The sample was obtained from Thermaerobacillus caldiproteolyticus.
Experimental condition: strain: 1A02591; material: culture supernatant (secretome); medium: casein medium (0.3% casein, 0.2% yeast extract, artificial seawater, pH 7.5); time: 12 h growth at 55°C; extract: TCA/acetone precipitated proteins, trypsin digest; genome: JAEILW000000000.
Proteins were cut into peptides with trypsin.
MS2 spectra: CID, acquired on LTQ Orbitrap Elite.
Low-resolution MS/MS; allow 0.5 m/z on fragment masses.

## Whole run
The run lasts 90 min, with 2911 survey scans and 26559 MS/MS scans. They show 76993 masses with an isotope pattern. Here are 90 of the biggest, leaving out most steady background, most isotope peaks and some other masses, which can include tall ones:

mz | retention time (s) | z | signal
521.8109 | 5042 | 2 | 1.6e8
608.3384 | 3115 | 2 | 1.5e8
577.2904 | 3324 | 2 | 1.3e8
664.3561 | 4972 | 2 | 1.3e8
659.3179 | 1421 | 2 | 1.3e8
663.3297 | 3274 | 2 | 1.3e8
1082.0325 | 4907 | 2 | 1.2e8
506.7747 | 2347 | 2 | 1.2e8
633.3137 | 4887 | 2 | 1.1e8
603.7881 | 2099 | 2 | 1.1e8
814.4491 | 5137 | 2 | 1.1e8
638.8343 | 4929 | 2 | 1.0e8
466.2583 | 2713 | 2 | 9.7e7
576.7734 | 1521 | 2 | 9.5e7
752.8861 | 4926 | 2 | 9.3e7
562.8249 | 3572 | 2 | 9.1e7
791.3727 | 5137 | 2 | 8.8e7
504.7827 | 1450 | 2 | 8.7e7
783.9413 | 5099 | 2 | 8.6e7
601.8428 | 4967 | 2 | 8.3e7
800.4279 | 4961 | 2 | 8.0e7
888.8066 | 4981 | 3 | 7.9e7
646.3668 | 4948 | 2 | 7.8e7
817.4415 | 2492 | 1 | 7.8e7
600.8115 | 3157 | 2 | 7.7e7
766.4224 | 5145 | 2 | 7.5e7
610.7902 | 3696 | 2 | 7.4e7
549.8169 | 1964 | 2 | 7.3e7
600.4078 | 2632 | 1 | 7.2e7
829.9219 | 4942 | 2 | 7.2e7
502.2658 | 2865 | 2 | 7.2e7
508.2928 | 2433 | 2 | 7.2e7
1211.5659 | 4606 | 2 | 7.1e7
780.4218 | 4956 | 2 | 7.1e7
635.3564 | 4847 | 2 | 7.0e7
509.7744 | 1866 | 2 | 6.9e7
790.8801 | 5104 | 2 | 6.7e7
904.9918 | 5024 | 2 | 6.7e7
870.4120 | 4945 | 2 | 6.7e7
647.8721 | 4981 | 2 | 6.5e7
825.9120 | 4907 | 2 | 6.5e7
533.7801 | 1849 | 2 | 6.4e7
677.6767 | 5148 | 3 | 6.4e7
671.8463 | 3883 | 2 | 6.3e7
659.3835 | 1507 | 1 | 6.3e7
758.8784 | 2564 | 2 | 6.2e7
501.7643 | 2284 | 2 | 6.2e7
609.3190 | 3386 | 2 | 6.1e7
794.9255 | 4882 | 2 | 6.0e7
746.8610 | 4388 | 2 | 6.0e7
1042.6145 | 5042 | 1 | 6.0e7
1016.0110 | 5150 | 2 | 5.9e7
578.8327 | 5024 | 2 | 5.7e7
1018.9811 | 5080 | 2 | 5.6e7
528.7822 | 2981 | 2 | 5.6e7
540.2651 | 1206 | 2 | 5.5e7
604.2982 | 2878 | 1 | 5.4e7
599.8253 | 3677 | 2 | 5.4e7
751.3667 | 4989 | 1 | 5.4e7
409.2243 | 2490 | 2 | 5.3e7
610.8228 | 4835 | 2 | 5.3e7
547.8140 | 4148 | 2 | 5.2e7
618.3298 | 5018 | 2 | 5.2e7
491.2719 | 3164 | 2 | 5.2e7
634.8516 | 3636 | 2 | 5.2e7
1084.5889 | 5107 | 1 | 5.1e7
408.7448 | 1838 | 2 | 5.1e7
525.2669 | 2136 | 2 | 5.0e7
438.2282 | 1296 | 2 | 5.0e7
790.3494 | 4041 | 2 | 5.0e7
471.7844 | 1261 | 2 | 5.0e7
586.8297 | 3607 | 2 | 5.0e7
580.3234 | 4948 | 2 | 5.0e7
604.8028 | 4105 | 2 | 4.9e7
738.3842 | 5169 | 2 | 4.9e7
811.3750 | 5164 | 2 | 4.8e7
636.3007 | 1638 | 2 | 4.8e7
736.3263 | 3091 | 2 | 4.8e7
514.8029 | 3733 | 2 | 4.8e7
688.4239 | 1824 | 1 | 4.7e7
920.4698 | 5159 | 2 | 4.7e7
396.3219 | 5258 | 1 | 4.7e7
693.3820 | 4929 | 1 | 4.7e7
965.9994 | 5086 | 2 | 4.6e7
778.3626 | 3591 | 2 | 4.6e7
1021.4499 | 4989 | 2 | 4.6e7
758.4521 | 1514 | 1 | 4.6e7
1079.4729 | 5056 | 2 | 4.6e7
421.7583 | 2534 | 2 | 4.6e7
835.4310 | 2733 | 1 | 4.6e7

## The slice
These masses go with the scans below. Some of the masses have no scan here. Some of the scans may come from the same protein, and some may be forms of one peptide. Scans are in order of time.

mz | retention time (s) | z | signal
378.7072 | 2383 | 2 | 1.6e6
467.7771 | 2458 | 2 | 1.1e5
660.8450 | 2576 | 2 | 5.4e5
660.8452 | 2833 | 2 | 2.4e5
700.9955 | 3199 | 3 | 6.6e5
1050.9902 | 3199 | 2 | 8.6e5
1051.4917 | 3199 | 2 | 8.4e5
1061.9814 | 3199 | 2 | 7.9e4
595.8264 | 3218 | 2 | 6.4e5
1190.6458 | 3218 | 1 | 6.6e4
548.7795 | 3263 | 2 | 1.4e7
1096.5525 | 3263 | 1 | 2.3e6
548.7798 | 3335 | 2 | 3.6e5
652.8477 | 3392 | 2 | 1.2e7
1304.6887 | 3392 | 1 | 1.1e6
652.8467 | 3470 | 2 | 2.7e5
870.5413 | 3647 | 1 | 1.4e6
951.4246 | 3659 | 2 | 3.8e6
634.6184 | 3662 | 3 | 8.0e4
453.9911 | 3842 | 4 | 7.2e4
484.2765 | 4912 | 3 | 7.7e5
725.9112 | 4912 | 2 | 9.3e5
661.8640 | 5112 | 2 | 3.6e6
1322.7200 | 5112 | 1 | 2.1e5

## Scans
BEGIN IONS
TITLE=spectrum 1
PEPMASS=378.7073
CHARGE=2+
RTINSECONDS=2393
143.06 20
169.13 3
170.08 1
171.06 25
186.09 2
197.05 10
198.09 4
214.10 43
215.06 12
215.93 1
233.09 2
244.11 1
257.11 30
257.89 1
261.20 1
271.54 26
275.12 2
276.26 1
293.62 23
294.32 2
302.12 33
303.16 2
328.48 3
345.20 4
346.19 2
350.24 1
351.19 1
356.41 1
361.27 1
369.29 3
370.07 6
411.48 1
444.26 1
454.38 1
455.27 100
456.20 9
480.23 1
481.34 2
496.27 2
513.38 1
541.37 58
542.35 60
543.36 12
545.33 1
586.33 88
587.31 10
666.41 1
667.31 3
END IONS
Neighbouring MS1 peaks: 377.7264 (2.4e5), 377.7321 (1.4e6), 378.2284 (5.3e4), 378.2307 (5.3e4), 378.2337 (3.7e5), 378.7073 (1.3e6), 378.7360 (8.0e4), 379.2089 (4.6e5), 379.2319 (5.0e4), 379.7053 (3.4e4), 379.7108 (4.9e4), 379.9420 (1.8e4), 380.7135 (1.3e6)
Ions assigned: 455.27 = y(4) | 586.33 = y(5) +M | 293.62 = y(5)(2+) | 171.06 = b(2) +GL | 302.12 = b(3) +M | 496.27 = b(5)-NH3 | 143.06 = a(2) | 456.20 = y(4)+i | 587.31 = y(5)+i
Assignment: GLMPNPK (low)
Protein: Large ribosomal subunit protein uL1 (rplA, A0A7W0C0G8, Thermaerobacillus caldiproteolyticus), if the peptide is right

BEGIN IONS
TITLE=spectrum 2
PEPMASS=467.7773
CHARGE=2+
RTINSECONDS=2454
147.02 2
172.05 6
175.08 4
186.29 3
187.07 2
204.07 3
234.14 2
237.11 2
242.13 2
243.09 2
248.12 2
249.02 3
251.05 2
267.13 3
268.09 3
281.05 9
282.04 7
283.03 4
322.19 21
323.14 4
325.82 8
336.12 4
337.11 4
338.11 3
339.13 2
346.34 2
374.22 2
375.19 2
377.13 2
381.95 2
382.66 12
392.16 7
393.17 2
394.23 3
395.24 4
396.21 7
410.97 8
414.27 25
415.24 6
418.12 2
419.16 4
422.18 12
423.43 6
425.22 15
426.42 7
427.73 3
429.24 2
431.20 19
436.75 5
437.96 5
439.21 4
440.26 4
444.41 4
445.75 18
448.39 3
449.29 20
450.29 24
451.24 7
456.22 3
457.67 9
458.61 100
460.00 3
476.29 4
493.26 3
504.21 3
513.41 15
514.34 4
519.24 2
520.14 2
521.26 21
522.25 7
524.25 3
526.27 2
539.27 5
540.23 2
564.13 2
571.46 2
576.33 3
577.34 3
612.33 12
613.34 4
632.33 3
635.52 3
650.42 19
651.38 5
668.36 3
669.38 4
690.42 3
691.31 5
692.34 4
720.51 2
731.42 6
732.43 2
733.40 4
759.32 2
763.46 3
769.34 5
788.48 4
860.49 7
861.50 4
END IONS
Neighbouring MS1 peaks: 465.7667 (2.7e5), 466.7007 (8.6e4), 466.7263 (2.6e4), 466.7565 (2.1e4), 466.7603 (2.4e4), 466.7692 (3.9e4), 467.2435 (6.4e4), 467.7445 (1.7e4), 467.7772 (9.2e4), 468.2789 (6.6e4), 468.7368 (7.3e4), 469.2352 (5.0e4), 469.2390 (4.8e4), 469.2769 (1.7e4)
Ions assigned: 147.02 = y(1) +K | 204.07 = y(2) +G | 414.27 = y(4) +PI | 513.41 = y(5) +V | 650.42 = y(6) +H | 763.46 = y(7) +I | 172.05 = b(2) +GN | 422.18 = b(4) +IH | 521.26 = b(5) +V | 731.42 = b(7) +PI | 788.48 = b(8) +G | 860.49 = y(8)-NH3 | 267.13 = b(3)-H2O | 504.21 = b(5)-NH3 | 458.61 = parent-H2O(2+) | 415.24 = y(4)+i | 514.34 = y(5)+i | 522.25 = b(5)+i | 651.38 = y(6)+i | 732.43 = b(7)+i | 861.50 = y(8)-NH3+i
Assignment: GNIHVPIGK (high)
Protein: Large ribosomal subunit protein uL1 (rplA, A0A7W0C0G8, Thermaerobacillus caldiproteolyticus)

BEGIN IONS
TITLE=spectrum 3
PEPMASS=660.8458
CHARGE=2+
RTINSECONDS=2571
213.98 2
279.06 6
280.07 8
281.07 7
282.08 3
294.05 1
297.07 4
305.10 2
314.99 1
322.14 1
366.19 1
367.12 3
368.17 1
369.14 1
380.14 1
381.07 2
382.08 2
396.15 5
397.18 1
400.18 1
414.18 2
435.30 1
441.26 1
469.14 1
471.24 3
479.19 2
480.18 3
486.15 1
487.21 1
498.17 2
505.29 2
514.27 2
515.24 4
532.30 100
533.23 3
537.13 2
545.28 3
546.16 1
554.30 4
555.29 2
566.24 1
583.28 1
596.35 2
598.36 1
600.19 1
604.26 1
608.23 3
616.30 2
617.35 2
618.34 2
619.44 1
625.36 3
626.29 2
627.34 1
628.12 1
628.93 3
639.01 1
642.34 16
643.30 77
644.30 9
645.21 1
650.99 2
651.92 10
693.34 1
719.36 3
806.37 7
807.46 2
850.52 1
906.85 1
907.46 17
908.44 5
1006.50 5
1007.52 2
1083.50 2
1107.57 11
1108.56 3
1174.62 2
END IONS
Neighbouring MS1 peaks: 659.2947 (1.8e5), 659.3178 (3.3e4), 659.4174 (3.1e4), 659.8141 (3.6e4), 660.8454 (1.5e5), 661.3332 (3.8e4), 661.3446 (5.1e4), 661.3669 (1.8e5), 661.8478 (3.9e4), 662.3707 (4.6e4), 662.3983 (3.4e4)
Ions assigned: 471.24 = y(5) | 618.34 = y(6) +M(ox) | 719.36 = y(7) +T | 806.37 = y(8) +S | 907.46 = y(9) +T | 1006.50 = y(10) +V | 1107.57 = y(11) +T | 554.30 = y(11)(2+) | 515.24 = b(5) | 1174.62 = b(12) | 545.28 = y(11)-H2O(2+) | 297.07 = b(3)-H2O | 498.17 = b(5)-NH3 | 651.92 = parent-H2O(2+) | 807.46 = y(8)+i | 908.44 = y(9)+i | 1007.52 = y(10)+i | 1108.56 = y(11)+i
Assignment: NVTVTSTM(ox)GPGIK (fairly high)
Protein: Large ribosomal subunit protein uL1 (rplA, A0A7W0C0G8, Thermaerobacillus caldiproteolyticus)

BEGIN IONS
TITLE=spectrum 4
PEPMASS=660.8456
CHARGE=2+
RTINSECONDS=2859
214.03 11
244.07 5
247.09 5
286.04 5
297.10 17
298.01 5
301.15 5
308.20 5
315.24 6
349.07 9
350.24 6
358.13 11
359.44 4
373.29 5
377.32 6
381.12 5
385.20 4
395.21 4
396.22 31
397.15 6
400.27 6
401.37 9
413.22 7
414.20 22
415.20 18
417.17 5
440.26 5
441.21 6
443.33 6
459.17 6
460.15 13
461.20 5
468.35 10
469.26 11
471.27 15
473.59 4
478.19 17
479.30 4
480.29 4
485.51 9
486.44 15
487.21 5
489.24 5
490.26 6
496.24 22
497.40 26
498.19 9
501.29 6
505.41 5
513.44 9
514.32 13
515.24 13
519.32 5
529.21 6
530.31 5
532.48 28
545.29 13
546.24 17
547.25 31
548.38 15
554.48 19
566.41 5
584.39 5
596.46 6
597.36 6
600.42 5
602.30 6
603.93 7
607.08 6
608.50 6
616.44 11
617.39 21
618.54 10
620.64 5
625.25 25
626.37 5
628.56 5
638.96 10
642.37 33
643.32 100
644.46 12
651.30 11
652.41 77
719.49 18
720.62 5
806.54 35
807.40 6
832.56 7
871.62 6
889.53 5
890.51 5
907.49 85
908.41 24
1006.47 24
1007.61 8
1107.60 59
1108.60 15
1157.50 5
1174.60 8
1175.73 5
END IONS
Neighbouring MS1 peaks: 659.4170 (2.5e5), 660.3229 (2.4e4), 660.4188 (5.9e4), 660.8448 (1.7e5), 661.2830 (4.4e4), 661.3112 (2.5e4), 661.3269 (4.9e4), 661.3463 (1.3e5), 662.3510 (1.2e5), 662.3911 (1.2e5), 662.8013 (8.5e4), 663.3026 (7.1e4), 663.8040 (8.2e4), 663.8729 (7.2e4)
Same precursor as scan 3, but 5 min later. Shared peaks include that scan's b(12), y(5), y(7), y(8), y(9), y(10), y(11) and y(11)(2+).
Ions assigned: 471.27 = y(5) | 719.49 = y(7) +TM(ox) | 806.54 = y(8) +S | 907.49 = y(9) +T | 1006.47 = y(10) +V | 1107.60 = y(11) +T | 554.48 = y(11)(2+) | 214.03 = b(2) +NV | 315.24 = b(3) +T | 515.24 = b(5) +VT | 602.30 = b(6) +S | 1174.60 = b(12) | 297.10 = b(3)-H2O | 497.40 = b(5)-H2O | 584.39 = b(6)-H2O | 1157.50 = b(12)-NH3 | 396.22 = b(4)-H2O or y(4)-H2O | 414.20 = y(4) or b(4) | 720.62 = y(7)+i | 807.40 = y(8)+i | 908.41 = y(9)+i | 1007.61 = y(10)+i | 1108.60 = y(11)+i | 1175.73 = b(12)+i
Assignment: NVTVTSTM(ox)GPGIK (fairly high) or NVTVTSTMGP(ox)GIK (very low)
Too few site-determining ions to place the modification firmly.
Protein: Large ribosomal subunit protein uL1 (rplA, A0A7W0C0G8, Thermaerobacillus caldiproteolyticus)

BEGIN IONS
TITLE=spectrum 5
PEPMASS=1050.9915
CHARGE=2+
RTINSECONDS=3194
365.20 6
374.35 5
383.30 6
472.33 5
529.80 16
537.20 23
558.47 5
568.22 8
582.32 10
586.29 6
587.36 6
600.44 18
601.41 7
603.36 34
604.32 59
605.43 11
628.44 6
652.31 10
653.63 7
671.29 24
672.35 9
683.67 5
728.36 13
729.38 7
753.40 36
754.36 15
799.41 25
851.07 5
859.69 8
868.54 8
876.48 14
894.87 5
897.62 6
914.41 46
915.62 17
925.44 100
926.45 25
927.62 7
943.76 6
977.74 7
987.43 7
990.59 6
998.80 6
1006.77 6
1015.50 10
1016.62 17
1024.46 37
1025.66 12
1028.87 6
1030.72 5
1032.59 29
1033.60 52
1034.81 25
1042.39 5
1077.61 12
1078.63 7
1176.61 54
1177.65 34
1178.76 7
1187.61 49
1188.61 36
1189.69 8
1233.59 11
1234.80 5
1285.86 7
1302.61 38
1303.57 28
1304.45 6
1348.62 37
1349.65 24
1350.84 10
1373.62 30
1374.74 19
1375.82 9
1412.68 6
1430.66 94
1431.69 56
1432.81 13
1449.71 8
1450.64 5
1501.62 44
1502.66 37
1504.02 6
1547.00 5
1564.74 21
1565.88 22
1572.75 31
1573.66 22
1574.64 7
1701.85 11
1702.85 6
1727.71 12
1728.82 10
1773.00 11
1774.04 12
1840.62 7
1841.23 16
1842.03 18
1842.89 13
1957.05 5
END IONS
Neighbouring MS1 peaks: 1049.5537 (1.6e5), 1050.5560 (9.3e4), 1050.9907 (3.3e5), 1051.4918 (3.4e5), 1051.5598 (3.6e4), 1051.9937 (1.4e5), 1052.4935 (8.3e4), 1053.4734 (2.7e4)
Ions assigned: 374.35 = y(3) +INK | 537.20 = y(4) +Y | 652.31 = y(5) +D | 753.40 = y(6) +T | 868.54 = y(7) +D | 925.44 = y(8) +G | 1024.46 = y(9) +V | 1187.61 = y(10) +Y | 1302.61 = y(11) +D | 1373.62 = y(12) +A | 1430.66 = y(13) +G | 1501.62 = y(14) +A | 1572.75 = y(15) +A | 1701.85 = y(16) +E | 1773.00 = y(17) +A | 1015.50 = y(19)(2+) +KE | 600.44 = b(6) | 671.29 = b(7) +A | 728.36 = b(8) +G | 799.41 = b(9) +A | 914.41 = b(10) +D | 1077.61 = b(11) +Y | 1176.61 = b(12) +V | 1233.59 = b(13) +G | 1348.62 = b(14) +D | 1449.71 = b(15) +T | 1564.74 = b(16) +D | 1727.71 = b(17) +Y | 1412.68 = y(13)-H2O | 383.30 = b(4)-NH3 | 582.32 = b(6)-H2O | 601.41 = b(6)+i | 672.35 = b(7)+i | 729.38 = b(8)+i | 754.36 = y(6)+i | 926.45 = y(8)+i | 1078.63 = b(11)+i | 1177.65 = b(12)+i | 1188.61 = y(10)+i | 1303.57 = y(11)+i | 1349.65 = b(14)+i | 1374.74 = y(12)+i | 1431.69 = y(13)+i | 1450.64 = b(15)+i | 1502.66 = y(14)+i | 1565.88 = b(16)+i | 1573.66 = y(15)+i | 1702.85 = y(16)+i | 1728.82 = b(17)+i | 1774.04 = y(17)+i
Assignment: AKEAEAAGADYVGDTDYINK (high)
Protein: Large ribosomal subunit protein uL1 (rplA, A0A7W0C0G8, Thermaerobacillus caldiproteolyticus)

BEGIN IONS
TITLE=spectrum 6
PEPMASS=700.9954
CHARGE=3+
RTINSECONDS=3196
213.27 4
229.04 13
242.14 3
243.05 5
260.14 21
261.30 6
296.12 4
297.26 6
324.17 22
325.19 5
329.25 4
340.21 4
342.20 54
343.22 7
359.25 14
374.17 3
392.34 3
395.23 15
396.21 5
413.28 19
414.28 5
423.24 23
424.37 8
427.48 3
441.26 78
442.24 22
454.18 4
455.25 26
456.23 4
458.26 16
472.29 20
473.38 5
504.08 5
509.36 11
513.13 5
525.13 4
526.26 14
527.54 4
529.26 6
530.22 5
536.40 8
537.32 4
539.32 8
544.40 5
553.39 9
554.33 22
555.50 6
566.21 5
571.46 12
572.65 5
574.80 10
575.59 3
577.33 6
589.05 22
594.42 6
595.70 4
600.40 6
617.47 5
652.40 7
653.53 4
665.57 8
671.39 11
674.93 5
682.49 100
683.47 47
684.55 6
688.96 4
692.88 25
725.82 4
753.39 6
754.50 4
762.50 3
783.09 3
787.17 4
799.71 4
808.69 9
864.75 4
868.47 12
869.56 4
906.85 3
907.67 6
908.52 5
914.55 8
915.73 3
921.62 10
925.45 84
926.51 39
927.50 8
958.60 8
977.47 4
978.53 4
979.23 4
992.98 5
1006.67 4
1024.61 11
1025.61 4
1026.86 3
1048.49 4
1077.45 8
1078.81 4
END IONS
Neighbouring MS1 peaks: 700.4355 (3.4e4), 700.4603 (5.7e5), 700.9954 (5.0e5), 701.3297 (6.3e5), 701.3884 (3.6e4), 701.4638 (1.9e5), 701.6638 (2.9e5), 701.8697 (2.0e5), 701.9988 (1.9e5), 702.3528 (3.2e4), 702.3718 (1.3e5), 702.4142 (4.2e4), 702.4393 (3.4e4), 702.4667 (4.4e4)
The same neutral mass as scan 5, in a different charge state and at about the same time. Shared peaks include that scan's b(10), b(11), y(3), y(5), y(6), y(7), y(8) and y(9).
Ions assigned: 374.17 = y(3) +INK | 652.40 = y(5) +DY | 753.39 = y(6) +T | 868.47 = y(7) +D | 925.45 = y(8) +G | 1024.61 = y(9) +V | 329.25 = b(3) +AKE | 529.26 = b(5) +AE | 600.40 = b(6) +A | 671.39 = b(7) +A | 914.55 = b(10) +GAD | 1077.45 = b(11) +Y | 589.05 = b(12)(2+) +V | 653.53 = y(5)+i | 754.50 = y(6)+i | 869.56 = y(7)+i | 915.73 = b(10)+i | 926.51 = y(8)+i | 1025.61 = y(9)+i
Assignment: AKEAEAAGADYVGDTDYINK (high)
Protein: Large ribosomal subunit protein uL1 (rplA, A0A7W0C0G8, Thermaerobacillus caldiproteolyticus)

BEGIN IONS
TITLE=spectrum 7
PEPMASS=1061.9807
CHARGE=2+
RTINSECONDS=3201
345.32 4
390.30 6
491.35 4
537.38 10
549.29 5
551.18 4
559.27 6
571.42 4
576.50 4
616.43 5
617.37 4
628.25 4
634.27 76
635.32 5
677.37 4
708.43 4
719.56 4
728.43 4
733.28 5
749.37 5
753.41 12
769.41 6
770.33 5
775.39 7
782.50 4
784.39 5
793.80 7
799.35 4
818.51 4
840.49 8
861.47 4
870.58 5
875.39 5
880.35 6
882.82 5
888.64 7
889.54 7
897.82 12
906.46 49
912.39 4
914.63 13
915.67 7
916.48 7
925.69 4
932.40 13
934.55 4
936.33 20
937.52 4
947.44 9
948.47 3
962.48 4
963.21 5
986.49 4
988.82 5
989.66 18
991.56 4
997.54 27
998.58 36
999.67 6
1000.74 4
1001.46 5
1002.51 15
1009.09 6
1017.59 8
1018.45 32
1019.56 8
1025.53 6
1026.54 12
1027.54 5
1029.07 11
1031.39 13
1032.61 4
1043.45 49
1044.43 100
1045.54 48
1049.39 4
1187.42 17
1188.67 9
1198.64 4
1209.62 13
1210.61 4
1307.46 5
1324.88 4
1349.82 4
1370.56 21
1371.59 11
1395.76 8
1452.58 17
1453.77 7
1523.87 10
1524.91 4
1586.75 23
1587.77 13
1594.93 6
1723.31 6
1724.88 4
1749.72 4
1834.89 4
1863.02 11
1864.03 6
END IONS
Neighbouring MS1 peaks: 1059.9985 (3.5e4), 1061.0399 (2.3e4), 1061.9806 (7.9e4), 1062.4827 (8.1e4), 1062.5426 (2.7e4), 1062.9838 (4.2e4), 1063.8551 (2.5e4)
Compared with scan 5, the neutral mass is about 21.98 Da heavier. Recurring here: scan 5's b(8), b(9), b(10) and y(4). Shifted by that mass: that scan's b(16) to 1586.75, b(17) to 1749.72, y(6) to 775.39, y(8) to 947.44, y(10) to 1209.62.
Ions assigned: 537.38 = y(4) | 775.39 = y(6) +TD(na) | 947.44 = y(8) +GD | 1209.62 = y(10) +YV | 1395.76 = y(12) +AD | 1452.58 = y(13) +G | 1523.87 = y(14) +A | 1594.93 = y(15) +A | 897.82 = y(17)(2+) +AE | 962.48 = y(18)(2+) +E | 1026.54 = y(19)(2+) +K | 728.43 = b(8) | 799.35 = b(9) +A | 914.63 = b(10) +D | 1586.75 = b(16) | 1749.72 = b(17) +Y | 1863.02 = b(18) +I | 753.41 = y(14)-H2O(2+) | 1017.59 = y(19)-H2O(2+) | 782.50 = b(9)-NH3 | 1834.89 = a(18) | 915.67 = b(10)+i | 948.47 = y(8)+i | 1210.61 = y(10)+i | 1453.77 = y(13)+i | 1524.91 = y(14)+i | 1587.77 = b(16)+i | 1864.03 = b(18)+i
Assignment: AKEAEAAGADYVGDTDYINK + a sodium ion in place of a proton (+21.982 Da) (site open) (fairly high)
Protein: Large ribosomal subunit protein uL1 (rplA, A0A7W0C0G8, Thermaerobacillus caldiproteolyticus)

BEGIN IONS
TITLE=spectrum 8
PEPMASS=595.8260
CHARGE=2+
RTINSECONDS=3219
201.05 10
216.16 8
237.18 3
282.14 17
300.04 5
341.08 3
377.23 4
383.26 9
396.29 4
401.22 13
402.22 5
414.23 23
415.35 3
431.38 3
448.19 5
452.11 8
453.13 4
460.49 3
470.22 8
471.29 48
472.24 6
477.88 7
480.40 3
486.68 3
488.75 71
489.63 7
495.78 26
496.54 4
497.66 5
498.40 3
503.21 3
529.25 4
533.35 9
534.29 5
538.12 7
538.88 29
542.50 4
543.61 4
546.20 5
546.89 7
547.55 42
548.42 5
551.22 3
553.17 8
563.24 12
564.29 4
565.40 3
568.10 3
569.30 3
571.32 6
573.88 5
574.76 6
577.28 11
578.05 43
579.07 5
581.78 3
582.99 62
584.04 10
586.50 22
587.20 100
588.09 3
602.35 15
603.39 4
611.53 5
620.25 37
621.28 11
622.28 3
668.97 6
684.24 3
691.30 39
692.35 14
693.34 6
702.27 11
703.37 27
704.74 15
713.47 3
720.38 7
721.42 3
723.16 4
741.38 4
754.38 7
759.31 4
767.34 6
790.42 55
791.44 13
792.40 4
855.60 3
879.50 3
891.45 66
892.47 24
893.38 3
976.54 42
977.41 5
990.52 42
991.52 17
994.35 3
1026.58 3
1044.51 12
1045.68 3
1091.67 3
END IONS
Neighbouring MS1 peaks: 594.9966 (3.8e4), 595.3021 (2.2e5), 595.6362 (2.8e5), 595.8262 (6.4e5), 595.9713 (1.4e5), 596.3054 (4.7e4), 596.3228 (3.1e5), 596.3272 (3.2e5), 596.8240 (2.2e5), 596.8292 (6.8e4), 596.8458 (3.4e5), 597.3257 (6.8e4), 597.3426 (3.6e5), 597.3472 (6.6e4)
Ions assigned: 414.23 = y(4) | 471.29 = y(5) +G | 602.35 = y(6) +M | 703.37 = y(7) +T | 790.42 = y(8) +S | 891.45 = y(9) +T | 990.52 = y(10) +V | 495.78 = y(10)(2+) | 201.05 = b(2) +VT | 401.22 = b(4) +VT | 720.38 = b(7) +STM | 1044.51 = b(11) | 396.29 = y(4)-H2O | 282.14 = b(3)-H2O | 383.26 = b(4)-H2O | 470.22 = b(5)-H2O | 571.32 = b(6)-H2O | 702.27 = b(7)-H2O | 759.31 = b(8)-H2O | 1026.58 = b(11)-H2O | 587.20 = parent-H2O(2+) | 402.22 = b(4)+i | 415.35 = y(4)+i | 472.24 = y(5)+i | 603.39 = y(6)+i | 721.42 = b(7)+i | 791.44 = y(8)+i | 892.47 = y(9)+i | 991.52 = y(10)+i | 1045.68 = b(11)+i
Assignment: VTVTSTMGPGIK (high)
Protein: Large ribosomal subunit protein uL1 (rplA, A0A7W0C0G8, Thermaerobacillus caldiproteolyticus)

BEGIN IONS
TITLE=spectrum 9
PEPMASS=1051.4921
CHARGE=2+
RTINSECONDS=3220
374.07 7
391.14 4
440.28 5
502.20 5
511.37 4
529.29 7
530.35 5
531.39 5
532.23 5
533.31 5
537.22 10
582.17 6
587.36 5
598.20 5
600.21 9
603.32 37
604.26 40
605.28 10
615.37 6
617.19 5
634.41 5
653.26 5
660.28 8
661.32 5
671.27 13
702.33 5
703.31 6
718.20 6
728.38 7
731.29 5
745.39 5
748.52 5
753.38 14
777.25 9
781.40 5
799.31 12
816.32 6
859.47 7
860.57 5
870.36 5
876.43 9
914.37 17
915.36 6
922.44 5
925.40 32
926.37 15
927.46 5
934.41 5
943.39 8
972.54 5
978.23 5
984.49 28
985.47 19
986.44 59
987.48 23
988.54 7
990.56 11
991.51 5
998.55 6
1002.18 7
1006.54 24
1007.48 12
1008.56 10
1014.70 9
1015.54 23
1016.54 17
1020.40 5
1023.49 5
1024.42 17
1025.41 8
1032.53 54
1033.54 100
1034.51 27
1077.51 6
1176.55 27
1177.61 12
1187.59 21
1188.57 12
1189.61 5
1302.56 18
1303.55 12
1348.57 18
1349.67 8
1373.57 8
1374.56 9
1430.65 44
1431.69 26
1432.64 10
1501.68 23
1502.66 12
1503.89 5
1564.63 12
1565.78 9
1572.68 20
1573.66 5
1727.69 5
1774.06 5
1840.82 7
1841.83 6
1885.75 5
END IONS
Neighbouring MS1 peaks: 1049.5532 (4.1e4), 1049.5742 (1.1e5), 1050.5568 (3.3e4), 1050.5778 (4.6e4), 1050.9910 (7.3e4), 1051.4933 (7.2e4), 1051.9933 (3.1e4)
Ions assigned: 537.22 = y(4) | 753.38 = y(6) +TD | 925.40 = y(8) +GD | 1024.42 = y(9) +V | 1187.59 = y(10) +Y | 1302.56 = y(11) +D | 1373.57 = y(12) +A | 1430.65 = y(13) +G | 1501.68 = y(14) +A | 1572.68 = y(15) +A | 1015.54 = y(19)(2+) | 529.29 = b(5) | 600.21 = b(6) +A | 671.27 = b(7) +A | 728.38 = b(8) +G | 799.31 = b(9) +A | 914.37 = b(10) +D | 1077.51 = b(11) +Y | 1176.55 = b(12) +V | 1348.57 = b(14) +GD | 1564.63 = b(16) +TD | 1727.69 = b(17) +Y | 1840.82 = b(18) +I | 511.37 = b(5)-H2O | 582.17 = b(6)-H2O | 653.26 = b(7)-H2O | 781.40 = b(9)-H2O | 1006.54 = y(9)-H2O or y(19)-H2O(2+) | 915.36 = b(10)+i | 926.37 = y(8)+i | 1025.41 = y(9)+i | 1177.61 = b(12)+i | 1188.57 = y(10)+i | 1303.55 = y(11)+i | 1349.67 = b(14)+i | 1431.69 = y(13)+i | 1502.66 = y(14)+i | 1565.78 = b(16)+i | 1573.66 = y(15)+i | 1841.83 = b(18)+i
Assignment: AKEAEAAGADYVGDTDYINK via the M+1 peak (high)
Protein: Large ribosomal subunit protein uL1 (rplA, A0A7W0C0G8, Thermaerobacillus caldiproteolyticus)

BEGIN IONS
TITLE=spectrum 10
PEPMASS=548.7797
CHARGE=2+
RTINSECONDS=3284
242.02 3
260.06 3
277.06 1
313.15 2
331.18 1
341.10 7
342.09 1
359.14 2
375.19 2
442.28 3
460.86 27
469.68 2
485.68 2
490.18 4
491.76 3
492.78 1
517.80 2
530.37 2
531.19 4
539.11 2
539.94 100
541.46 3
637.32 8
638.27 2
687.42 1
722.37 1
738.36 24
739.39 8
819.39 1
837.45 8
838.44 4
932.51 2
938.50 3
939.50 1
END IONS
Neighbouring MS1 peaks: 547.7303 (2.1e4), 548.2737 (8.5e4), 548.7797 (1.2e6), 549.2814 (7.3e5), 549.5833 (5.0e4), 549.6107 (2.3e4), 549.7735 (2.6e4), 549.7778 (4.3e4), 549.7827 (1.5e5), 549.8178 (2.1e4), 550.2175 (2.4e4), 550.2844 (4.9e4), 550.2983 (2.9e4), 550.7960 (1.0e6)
Ions assigned: 375.19 = y(3) +VEK | 490.18 = y(4) +D | 637.32 = y(5) +F | 738.36 = y(6) +T | 837.45 = y(7) +V | 938.50 = y(8) +T | 469.68 = y(8)(2+) | 260.06 = b(3) +TGT | 460.86 = y(8)-H2O(2+) | 242.02 = b(3)-H2O | 341.10 = b(4)-H2O | 442.28 = b(5)-H2O | 539.94 = parent-H2O(2+) | 638.27 = y(5)+i | 739.39 = y(6)+i | 838.44 = y(7)+i | 939.50 = y(8)+i
Assignment: TGTVTFDVEK (high)
Protein: Large ribosomal subunit protein uL1 (rplA, A0A7W0C0G8, Thermaerobacillus caldiproteolyticus)

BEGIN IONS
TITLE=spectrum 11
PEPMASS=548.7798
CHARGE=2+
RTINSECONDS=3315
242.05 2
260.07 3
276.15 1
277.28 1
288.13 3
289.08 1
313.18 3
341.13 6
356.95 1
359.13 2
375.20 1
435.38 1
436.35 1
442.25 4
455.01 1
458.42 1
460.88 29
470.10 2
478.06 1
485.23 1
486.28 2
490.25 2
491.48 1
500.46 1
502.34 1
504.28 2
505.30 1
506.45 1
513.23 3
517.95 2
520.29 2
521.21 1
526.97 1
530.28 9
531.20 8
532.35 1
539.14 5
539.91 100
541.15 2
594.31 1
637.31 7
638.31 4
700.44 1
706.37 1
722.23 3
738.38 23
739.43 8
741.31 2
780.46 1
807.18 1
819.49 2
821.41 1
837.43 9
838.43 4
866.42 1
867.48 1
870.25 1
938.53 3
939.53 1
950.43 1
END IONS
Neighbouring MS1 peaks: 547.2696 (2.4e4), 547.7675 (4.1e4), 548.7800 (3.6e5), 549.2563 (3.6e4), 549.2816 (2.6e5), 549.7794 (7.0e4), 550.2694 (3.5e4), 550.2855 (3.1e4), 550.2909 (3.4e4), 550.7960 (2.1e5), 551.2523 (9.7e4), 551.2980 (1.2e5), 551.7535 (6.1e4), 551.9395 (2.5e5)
Same precursor as scan 10. Recurring here: scan 10's b(3), y(4), y(5), y(6), y(7) and y(8).
Ions assigned: 490.25 = y(4) | 637.31 = y(5) +F | 738.38 = y(6) +T | 837.43 = y(7) +V | 938.53 = y(8) +T | 260.07 = b(3) +TGT | 722.23 = b(7) | 460.88 = y(8)-H2O(2+) | 242.05 = b(3)-H2O | 341.13 = b(4)-H2O | 442.25 = b(5)-H2O | 539.91 = parent-H2O(2+) | 638.31 = y(5)+i | 739.43 = y(6)+i | 838.43 = y(7)+i | 939.53 = y(8)+i
Assignment: TGTVTFDVEK (high)
Protein: Large ribosomal subunit protein uL1 (rplA, A0A7W0C0G8, Thermaerobacillus caldiproteolyticus)

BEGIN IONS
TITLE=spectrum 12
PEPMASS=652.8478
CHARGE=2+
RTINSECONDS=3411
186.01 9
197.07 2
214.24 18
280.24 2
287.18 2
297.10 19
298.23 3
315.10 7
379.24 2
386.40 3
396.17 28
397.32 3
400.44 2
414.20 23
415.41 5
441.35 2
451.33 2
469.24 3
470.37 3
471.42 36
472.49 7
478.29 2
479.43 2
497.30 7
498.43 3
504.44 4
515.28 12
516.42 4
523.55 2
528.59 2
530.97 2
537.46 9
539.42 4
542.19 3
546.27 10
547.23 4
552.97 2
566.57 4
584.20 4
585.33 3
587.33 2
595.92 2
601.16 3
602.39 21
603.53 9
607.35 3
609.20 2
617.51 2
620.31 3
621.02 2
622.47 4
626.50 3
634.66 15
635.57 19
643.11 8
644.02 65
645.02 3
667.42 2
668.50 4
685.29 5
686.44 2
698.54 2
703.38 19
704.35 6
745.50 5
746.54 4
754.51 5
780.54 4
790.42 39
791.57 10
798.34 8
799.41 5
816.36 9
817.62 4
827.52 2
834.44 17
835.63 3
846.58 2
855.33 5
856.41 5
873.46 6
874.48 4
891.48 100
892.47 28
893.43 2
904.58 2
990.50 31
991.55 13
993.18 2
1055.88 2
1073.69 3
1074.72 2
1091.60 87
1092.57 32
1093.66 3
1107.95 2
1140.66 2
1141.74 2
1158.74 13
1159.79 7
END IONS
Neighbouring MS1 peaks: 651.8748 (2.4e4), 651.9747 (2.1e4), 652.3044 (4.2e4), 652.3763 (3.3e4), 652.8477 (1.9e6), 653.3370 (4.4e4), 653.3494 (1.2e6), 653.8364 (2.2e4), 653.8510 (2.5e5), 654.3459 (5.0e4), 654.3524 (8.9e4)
Compared with scan 4, the neutral mass is about 16.00 Da lighter. Recurring here: scan 4's b(2), b(3), b(5) and y(5). Moved by the same mass: that scan's b(12) to 1158.74, y(8) to 790.42, y(9) to 891.48, y(10) to 990.50, y(11) to 1091.60.
Ions assigned: 471.42 = y(5) | 602.39 = y(6) +M | 790.42 = y(8) +ST | 891.48 = y(9) +T | 990.50 = y(10) +V | 1091.60 = y(11) +T | 546.27 = y(11)(2+) | 214.24 = b(2) +NV | 315.10 = b(3) +T | 515.28 = b(5) +VT | 834.44 = b(8) +STM | 1158.74 = b(12) | 537.46 = y(11)-H2O(2+) | 197.07 = b(2)-NH3 | 297.10 = b(3)-H2O | 497.30 = b(5)-H2O | 816.36 = b(8)-H2O | 1140.66 = b(12)-H2O | 186.01 = a(2) | 287.18 = a(3) | 414.20 = y(4) or b(4) | 703.38 = y(7) or b(7) | 644.02 = parent-H2O(2+) | 472.49 = y(5)+i | 516.42 = b(5)+i | 603.53 = y(6)+i | 791.57 = y(8)+i | 835.63 = b(8)+i | 892.47 = y(9)+i | 991.55 = y(10)+i | 1092.57 = y(11)+i | 1141.74 = b(12)-H2O+i | 1159.79 = b(12)+i
Assignment: NVTVTSTMGPGIK (high)
Protein: Large ribosomal subunit protein uL1 (rplA, A0A7W0C0G8, Thermaerobacillus caldiproteolyticus)

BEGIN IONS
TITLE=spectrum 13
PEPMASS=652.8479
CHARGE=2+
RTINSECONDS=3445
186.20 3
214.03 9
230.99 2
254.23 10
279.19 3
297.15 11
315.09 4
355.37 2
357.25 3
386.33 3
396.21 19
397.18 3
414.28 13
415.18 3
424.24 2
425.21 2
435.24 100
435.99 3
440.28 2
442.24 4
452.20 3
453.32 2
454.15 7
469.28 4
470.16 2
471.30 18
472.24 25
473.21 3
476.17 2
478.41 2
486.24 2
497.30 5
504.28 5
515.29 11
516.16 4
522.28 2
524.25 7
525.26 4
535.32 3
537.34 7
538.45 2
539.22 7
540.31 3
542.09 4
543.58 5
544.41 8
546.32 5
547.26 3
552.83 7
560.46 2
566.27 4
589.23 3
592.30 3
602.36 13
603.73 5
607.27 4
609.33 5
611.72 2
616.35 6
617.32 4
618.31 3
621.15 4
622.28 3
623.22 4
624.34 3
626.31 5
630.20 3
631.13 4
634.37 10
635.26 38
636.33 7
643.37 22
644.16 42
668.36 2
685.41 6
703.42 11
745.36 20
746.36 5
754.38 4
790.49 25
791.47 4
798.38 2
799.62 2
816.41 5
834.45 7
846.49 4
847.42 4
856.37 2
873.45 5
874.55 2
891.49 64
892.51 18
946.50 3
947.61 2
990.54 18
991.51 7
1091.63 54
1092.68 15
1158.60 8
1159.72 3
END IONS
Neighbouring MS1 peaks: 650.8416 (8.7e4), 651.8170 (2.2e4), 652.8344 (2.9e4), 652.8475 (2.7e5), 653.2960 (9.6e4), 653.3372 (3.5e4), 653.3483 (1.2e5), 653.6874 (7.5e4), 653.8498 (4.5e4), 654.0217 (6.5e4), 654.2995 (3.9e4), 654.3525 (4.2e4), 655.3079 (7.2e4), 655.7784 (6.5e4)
The same precursor as scan 12. Recurring here: that scan's b(5), b(8), b(12), y(5), y(8), y(9), y(10) and y(11).
Ions assigned: 471.30 = y(5) | 790.49 = y(8) +STM | 891.49 = y(9) +T | 990.54 = y(10) +V | 1091.63 = y(11) +T | 214.03 = b(2) +NV | 515.29 = b(5) +TVT | 834.45 = b(8) +STM | 1158.60 = b(12) | 297.15 = b(3)-H2O | 396.21 = b(4)-H2O | 497.30 = b(5)-H2O | 816.41 = b(8)-H2O | 186.20 = a(2) | 386.33 = a(4) | 414.28 = b(4) or y(4) | 602.36 = y(6) or b(6) | 703.42 = y(7) or b(7) | 644.16 = parent-H2O(2+) | 516.16 = b(5)+i | 791.47 = y(8)+i | 892.51 = y(9)+i | 991.51 = y(10)+i | 1092.68 = y(11)+i | 1159.72 = b(12)+i
Assignment: NVTVTSTMGPGIK (high)
Protein: Large ribosomal subunit protein uL1 (rplA, A0A7W0C0G8, Thermaerobacillus caldiproteolyticus)

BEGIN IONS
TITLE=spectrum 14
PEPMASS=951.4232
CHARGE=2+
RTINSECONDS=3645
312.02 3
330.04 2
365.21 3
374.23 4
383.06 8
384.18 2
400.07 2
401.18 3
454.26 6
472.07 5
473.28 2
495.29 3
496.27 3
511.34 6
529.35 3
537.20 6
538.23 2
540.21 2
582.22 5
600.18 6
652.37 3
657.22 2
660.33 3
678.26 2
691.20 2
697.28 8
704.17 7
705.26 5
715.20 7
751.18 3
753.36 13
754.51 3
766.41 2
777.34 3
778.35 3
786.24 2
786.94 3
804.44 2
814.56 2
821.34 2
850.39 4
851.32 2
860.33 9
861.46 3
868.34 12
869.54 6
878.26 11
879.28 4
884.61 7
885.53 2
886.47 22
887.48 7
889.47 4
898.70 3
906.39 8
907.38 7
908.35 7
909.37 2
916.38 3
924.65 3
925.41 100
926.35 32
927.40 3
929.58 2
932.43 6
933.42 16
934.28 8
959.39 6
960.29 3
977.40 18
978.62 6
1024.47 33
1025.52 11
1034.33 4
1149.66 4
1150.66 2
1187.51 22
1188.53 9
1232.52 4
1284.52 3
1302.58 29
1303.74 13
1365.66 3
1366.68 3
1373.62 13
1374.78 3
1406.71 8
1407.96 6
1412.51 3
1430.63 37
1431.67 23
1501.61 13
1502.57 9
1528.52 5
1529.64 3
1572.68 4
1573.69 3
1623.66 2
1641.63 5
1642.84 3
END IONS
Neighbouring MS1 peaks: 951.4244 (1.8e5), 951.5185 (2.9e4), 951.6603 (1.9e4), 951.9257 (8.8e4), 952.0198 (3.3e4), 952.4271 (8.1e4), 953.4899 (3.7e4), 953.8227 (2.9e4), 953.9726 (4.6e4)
Compared with scan 6, this peptide measures about 199.13 Da lighter. Recurring here: that scan's y(3), y(5), y(6), y(7), y(8) and y(9). Shifted by that mass: that scan's b(5) to 330.04 (b(3) here), b(6) to 401.18 (b(4) here), b(10) to 715.20 (b(8) here), b(11) to 878.26 (b(9) here).
Ions assigned: 374.23 = y(3) +INK | 537.20 = y(4) +Y | 652.37 = y(5) +D | 753.36 = y(6) +T | 868.34 = y(7) +D | 925.41 = y(8) +G | 1024.47 = y(9) +V | 1187.51 = y(10) +Y | 1302.58 = y(11) +D | 1373.62 = y(12) +A | 1430.63 = y(13) +G | 1501.61 = y(14) +A | 1572.68 = y(15) +A | 330.04 = b(3) +EAE | 401.18 = b(4) +A | 529.35 = b(6) +AG | 600.18 = b(7) +A | 715.20 = b(8) +D | 878.26 = b(9) +Y | 977.40 = b(10) +V | 1034.33 = b(11) +G | 1365.66 = b(14) +DTD | 1528.52 = b(15) +Y | 1641.63 = b(16) +I | 1284.52 = y(11)-H2O | 312.02 = b(3)-H2O | 383.06 = b(4)-H2O | 454.26 = b(5)-H2O | 582.22 = b(7)-H2O | 697.28 = b(8)-H2O | 860.33 = b(9)-H2O | 959.39 = b(10)-H2O | 1232.52 = b(13)-H2O | 1623.66 = b(16)-H2O | 384.18 = b(4)-H2O+i | 538.23 = y(4)+i | 754.51 = y(6)+i | 861.46 = b(9)-H2O+i | 879.28 = b(9)+i | 926.35 = y(8)+i | 960.29 = b(10)-H2O+i | 1025.52 = y(9)+i | 1188.53 = y(10)+i | 1303.74 = y(11)+i | 1366.68 = b(14)+i | 1374.78 = y(12)+i | 1431.67 = y(13)+i | 1502.57 = y(14)+i | 1529.64 = b(15)+i | 1573.69 = y(15)+i
Assignment: EAEAAGADYVGDTDYINK (high)
Protein: Large ribosomal subunit protein uL1 (rplA, A0A7W0C0G8, Thermaerobacillus caldiproteolyticus)

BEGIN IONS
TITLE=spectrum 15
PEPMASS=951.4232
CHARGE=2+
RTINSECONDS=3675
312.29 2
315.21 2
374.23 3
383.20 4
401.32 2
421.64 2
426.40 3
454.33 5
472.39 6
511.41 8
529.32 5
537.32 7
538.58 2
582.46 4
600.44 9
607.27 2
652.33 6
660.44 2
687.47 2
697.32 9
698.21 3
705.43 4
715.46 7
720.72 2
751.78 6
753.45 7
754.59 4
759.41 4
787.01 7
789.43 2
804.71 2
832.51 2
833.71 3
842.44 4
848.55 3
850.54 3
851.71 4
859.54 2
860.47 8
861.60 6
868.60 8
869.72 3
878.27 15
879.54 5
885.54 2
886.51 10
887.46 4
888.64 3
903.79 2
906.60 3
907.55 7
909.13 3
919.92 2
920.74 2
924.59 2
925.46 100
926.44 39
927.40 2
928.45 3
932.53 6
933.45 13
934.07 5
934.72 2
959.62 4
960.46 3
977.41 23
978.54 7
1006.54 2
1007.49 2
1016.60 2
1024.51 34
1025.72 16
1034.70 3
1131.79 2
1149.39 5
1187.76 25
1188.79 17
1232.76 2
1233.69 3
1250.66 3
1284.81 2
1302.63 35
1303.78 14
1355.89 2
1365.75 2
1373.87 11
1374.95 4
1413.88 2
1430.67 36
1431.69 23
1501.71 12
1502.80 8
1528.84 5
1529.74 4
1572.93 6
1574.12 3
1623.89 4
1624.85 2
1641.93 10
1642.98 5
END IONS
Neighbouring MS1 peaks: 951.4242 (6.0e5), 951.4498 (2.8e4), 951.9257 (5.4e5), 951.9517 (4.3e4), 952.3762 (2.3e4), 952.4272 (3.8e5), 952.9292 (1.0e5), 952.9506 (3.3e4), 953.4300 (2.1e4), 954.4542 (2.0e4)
The same precursor as scan 14 and at about the same time. Recurring here: scan 14's y(7), y(8), y(9), y(10), y(11), y(12), y(13) and y(14).
Ions assigned: 374.23 = y(3) +INK | 537.32 = y(4) +Y | 652.33 = y(5) +D | 753.45 = y(6) +T | 868.60 = y(7) +D | 925.46 = y(8) +G | 1024.51 = y(9) +V | 1187.76 = y(10) +Y | 1302.63 = y(11) +D | 1373.87 = y(12) +A | 1430.67 = y(13) +G | 1501.71 = y(14) +A | 401.32 = b(4) | 472.39 = b(5) +A | 529.32 = b(6) +G | 600.44 = b(7) +A | 715.46 = b(8) +D | 878.27 = b(9) +Y | 977.41 = b(10) +V | 1149.39 = b(12) +GD | 1250.66 = b(13) +T | 1365.75 = b(14) +D | 1528.84 = b(15) +Y | 1641.93 = b(16) +I | 907.55 = y(8)-H2O | 312.29 = b(3)-H2O | 383.20 = b(4)-H2O | 454.33 = b(5)-H2O | 697.32 = b(8)-H2O | 860.47 = b(9)-H2O | 1016.60 = b(11)-H2O | 698.21 = b(8)-H2O+i | 754.59 = y(6)+i | 869.72 = y(7)+i | 926.44 = y(8)+i | 978.54 = b(10)+i | 1188.79 = y(10)+i | 1303.78 = y(11)+i | 1374.95 = y(12)+i | 1431.69 = y(13)+i | 1502.80 = y(14)+i | 1529.74 = b(15)+i | 1642.98 = b(16)+i
Assignment: EAEAAGADYVGDTDYINK (high)
Protein: Large ribosomal subunit protein uL1 (rplA, A0A7W0C0G8, Thermaerobacillus caldiproteolyticus)

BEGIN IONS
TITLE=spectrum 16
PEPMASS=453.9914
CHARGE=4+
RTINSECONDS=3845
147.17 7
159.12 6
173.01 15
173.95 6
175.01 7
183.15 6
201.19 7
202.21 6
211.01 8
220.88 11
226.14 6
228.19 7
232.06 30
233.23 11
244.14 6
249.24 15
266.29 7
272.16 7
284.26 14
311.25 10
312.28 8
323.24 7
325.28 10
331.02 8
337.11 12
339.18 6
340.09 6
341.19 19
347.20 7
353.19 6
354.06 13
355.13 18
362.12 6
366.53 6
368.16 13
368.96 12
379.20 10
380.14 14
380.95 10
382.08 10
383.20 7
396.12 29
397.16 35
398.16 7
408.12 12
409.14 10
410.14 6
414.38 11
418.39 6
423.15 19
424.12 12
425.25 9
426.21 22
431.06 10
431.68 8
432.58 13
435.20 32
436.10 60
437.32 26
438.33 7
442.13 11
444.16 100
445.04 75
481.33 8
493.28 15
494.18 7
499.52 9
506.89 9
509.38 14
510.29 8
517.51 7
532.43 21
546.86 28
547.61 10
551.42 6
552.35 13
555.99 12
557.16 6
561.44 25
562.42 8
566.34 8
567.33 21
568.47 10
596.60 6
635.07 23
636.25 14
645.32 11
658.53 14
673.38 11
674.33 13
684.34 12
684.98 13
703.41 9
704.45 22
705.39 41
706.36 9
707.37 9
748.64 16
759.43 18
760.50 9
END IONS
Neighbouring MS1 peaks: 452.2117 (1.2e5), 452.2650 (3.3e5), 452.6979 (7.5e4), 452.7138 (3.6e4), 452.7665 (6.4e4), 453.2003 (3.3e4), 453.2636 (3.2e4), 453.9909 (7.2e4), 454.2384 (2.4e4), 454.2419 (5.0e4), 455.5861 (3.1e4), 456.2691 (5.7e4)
Ions assigned: no ion series assigned
Assignment: no confident match

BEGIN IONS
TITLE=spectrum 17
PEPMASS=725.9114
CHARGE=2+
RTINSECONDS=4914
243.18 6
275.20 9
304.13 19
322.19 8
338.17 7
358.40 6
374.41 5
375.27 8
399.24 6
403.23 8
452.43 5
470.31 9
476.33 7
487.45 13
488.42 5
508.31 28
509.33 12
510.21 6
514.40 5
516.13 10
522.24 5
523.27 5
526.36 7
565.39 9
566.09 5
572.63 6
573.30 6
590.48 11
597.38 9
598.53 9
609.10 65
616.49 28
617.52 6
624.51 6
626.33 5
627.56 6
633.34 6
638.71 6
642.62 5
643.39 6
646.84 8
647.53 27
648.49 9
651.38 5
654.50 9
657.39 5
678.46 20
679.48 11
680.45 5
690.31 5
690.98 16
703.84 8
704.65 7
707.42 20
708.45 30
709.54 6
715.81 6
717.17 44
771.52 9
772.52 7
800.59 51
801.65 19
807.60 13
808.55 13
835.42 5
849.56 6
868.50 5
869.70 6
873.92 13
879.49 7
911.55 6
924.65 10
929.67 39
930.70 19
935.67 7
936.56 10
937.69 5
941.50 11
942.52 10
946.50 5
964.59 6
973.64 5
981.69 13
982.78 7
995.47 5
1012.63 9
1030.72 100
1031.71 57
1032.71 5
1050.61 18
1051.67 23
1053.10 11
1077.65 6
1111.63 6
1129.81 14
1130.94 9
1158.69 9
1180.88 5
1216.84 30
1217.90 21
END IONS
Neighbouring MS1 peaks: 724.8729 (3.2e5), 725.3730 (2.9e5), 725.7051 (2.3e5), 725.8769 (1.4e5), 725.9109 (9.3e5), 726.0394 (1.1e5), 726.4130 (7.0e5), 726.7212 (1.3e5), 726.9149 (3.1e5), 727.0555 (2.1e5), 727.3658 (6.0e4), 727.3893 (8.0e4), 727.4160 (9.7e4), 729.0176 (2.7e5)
Ions assigned: 275.20 = y(2) +KK | 374.41 = y(3) +V | 487.45 = y(4) +L | 616.49 = y(5) +E | 800.59 = y(7) +AI | 929.67 = y(8) +E | 1030.72 = y(9) +T | 516.13 = y(9)(2+) | 1129.81 = y(10) +V | 565.39 = y(10)(2+) | 1216.84 = y(11) +S | 609.10 = y(11)(2+) | 322.19 = b(3) +AYS | 651.38 = b(6) +VTE | 835.42 = b(8) +AI | 964.59 = b(9) +E | 1077.65 = b(10) +L | 911.55 = y(8)-H2O | 304.13 = b(3)-H2O | 403.23 = b(4)-H2O | 633.34 = b(6)-H2O | 946.50 = b(9)-H2O | 1158.69 = b(11)-H2O | 936.56 = a(9) | 717.17 = parent-H2O(2+) | 488.42 = y(4)+i | 617.52 = y(5)+i | 801.65 = y(7)+i | 930.70 = y(8)+i | 1031.71 = y(9)+i | 1130.94 = y(10)+i | 1217.90 = y(11)+i
Assignment: AYSVTEAIELVKK (high)
Protein: Large ribosomal subunit protein uL1 (rplA, A0A7W0C0G8, Thermaerobacillus caldiproteolyticus)

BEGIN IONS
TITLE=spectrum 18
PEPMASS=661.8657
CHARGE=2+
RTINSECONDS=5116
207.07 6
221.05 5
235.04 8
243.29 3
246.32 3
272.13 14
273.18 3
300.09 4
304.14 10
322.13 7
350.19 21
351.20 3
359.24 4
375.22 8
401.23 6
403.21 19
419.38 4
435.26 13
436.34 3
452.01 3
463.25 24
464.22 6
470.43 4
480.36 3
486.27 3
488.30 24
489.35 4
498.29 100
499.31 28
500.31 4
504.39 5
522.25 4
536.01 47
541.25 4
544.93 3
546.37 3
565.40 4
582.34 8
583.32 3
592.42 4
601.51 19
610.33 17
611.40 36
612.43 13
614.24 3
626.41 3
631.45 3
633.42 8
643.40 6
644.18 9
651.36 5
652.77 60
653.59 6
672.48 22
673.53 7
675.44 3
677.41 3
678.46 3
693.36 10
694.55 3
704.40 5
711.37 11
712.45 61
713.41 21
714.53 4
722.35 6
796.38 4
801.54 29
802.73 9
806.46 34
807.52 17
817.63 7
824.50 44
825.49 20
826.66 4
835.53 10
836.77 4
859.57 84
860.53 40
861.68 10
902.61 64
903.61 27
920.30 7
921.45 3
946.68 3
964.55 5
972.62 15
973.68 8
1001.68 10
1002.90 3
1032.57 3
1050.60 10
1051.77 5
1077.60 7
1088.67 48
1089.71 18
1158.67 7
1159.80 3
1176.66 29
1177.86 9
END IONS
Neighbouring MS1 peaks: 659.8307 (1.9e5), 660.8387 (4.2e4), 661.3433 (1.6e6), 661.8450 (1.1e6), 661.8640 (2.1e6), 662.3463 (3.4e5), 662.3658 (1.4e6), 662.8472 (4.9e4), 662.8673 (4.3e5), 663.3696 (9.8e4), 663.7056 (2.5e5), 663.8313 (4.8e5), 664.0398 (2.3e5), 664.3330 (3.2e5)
Compared with scan 17, the neutral mass is about 128.09 Da lighter. Shared peaks include scan 17's b(3), b(6), b(8), b(9) and b(10). Moved by the same mass: scan 17's y(3) to 246.32 (y(2) here), y(4) to 359.24 (y(3) here), y(5) to 488.30 (y(4) here), y(7) to 672.48 (y(6) here), y(8) to 801.54 (y(7) here).
Ions assigned: 246.32 = y(2) +VK | 359.24 = y(3) +L | 488.30 = y(4) +E | 601.51 = y(5) +I | 672.48 = y(6) +A | 801.54 = y(7) +E | 401.23 = y(7)(2+) | 902.61 = y(8) +T | 1001.68 = y(9) +V | 1088.67 = y(10) +S | 626.41 = y(11)(2+) +Y | 322.13 = b(3) +AYS | 522.25 = b(5) +VT | 651.36 = b(6) +E | 722.35 = b(7) +A | 835.53 = b(8) +I | 964.55 = b(9) +E | 1077.60 = b(10) +L | 1176.66 = b(11) +V | 470.43 = y(4)-H2O | 536.01 = y(10)-H2O(2+) | 304.14 = b(3)-H2O | 403.21 = b(4)-H2O | 633.42 = b(6)-H2O | 704.40 = b(7)-H2O | 1158.67 = b(11)-H2O | 207.07 = a(2) | 652.77 = parent-H2O(2+) | 489.35 = y(4)+i | 673.53 = y(6)+i | 802.73 = y(7)+i | 903.61 = y(8)+i | 1089.71 = y(10)+i | 1159.80 = b(11)-H2O+i
Assignment: AYSVTEAIELVK (high)
Protein: Large ribosomal subunit protein uL1 (rplA, A0A7W0C0G8, Thermaerobacillus caldiproteolyticus)

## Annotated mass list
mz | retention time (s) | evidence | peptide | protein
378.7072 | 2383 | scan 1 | GLMPNPK (only a guess) | rplA, if the peptide is right
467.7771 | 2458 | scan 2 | GNIHVPIGK | rplA
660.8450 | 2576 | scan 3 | NVTVTSTM(ox)GPGIK | rplA
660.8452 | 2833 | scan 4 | NVTVTSTM(ox)GPGIK (site uncertain) | rplA
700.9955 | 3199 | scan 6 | AKEAEAAGADYVGDTDYINK | rplA
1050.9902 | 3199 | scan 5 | AKEAEAAGADYVGDTDYINK | rplA
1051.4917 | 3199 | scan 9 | AKEAEAAGADYVGDTDYINK via the M+1 peak | rplA
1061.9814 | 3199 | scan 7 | AKEAEAAGADYVGDTDYINK and a sodium ion in place of a proton (+21.982 Da), position not fixed by the fragments | rplA
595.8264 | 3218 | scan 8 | VTVTSTMGPGIK | rplA
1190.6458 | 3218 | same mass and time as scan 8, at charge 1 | VTVTSTMGPGIK | rplA
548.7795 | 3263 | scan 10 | TGTVTFDVEK | rplA
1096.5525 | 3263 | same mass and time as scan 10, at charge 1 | TGTVTFDVEK | rplA
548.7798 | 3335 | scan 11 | TGTVTFDVEK | rplA
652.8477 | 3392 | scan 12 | NVTVTSTMGPGIK | rplA
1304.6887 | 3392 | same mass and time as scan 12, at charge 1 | NVTVTSTMGPGIK | rplA
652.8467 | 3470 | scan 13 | NVTVTSTMGPGIK | rplA
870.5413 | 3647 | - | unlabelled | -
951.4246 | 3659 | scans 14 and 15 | EAEAAGADYVGDTDYINK | rplA
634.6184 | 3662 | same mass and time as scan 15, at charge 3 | EAEAAGADYVGDTDYINK | rplA
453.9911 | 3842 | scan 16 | unlabelled | -
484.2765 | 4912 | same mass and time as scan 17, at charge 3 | AYSVTEAIELVKK | rplA
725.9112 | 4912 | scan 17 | AYSVTEAIELVKK | rplA
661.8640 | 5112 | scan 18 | AYSVTEAIELVK | rplA
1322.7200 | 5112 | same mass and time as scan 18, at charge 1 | AYSVTEAIELVK | rplA

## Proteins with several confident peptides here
- Scans 2, 3, 4, 5, 6, 7, 8, 9, 10, 11, 12, 13, 14, 15, 17 and 18: 8 peptides of Large ribosomal subunit protein uL1 (rplA, A0A7W0C0G8, Thermaerobacillus caldiproteolyticus). These scans cover residues 20-32, 84-103, 142-151, 169-177 and 211-223 of its 233 residues. Scan 1 may belong here too.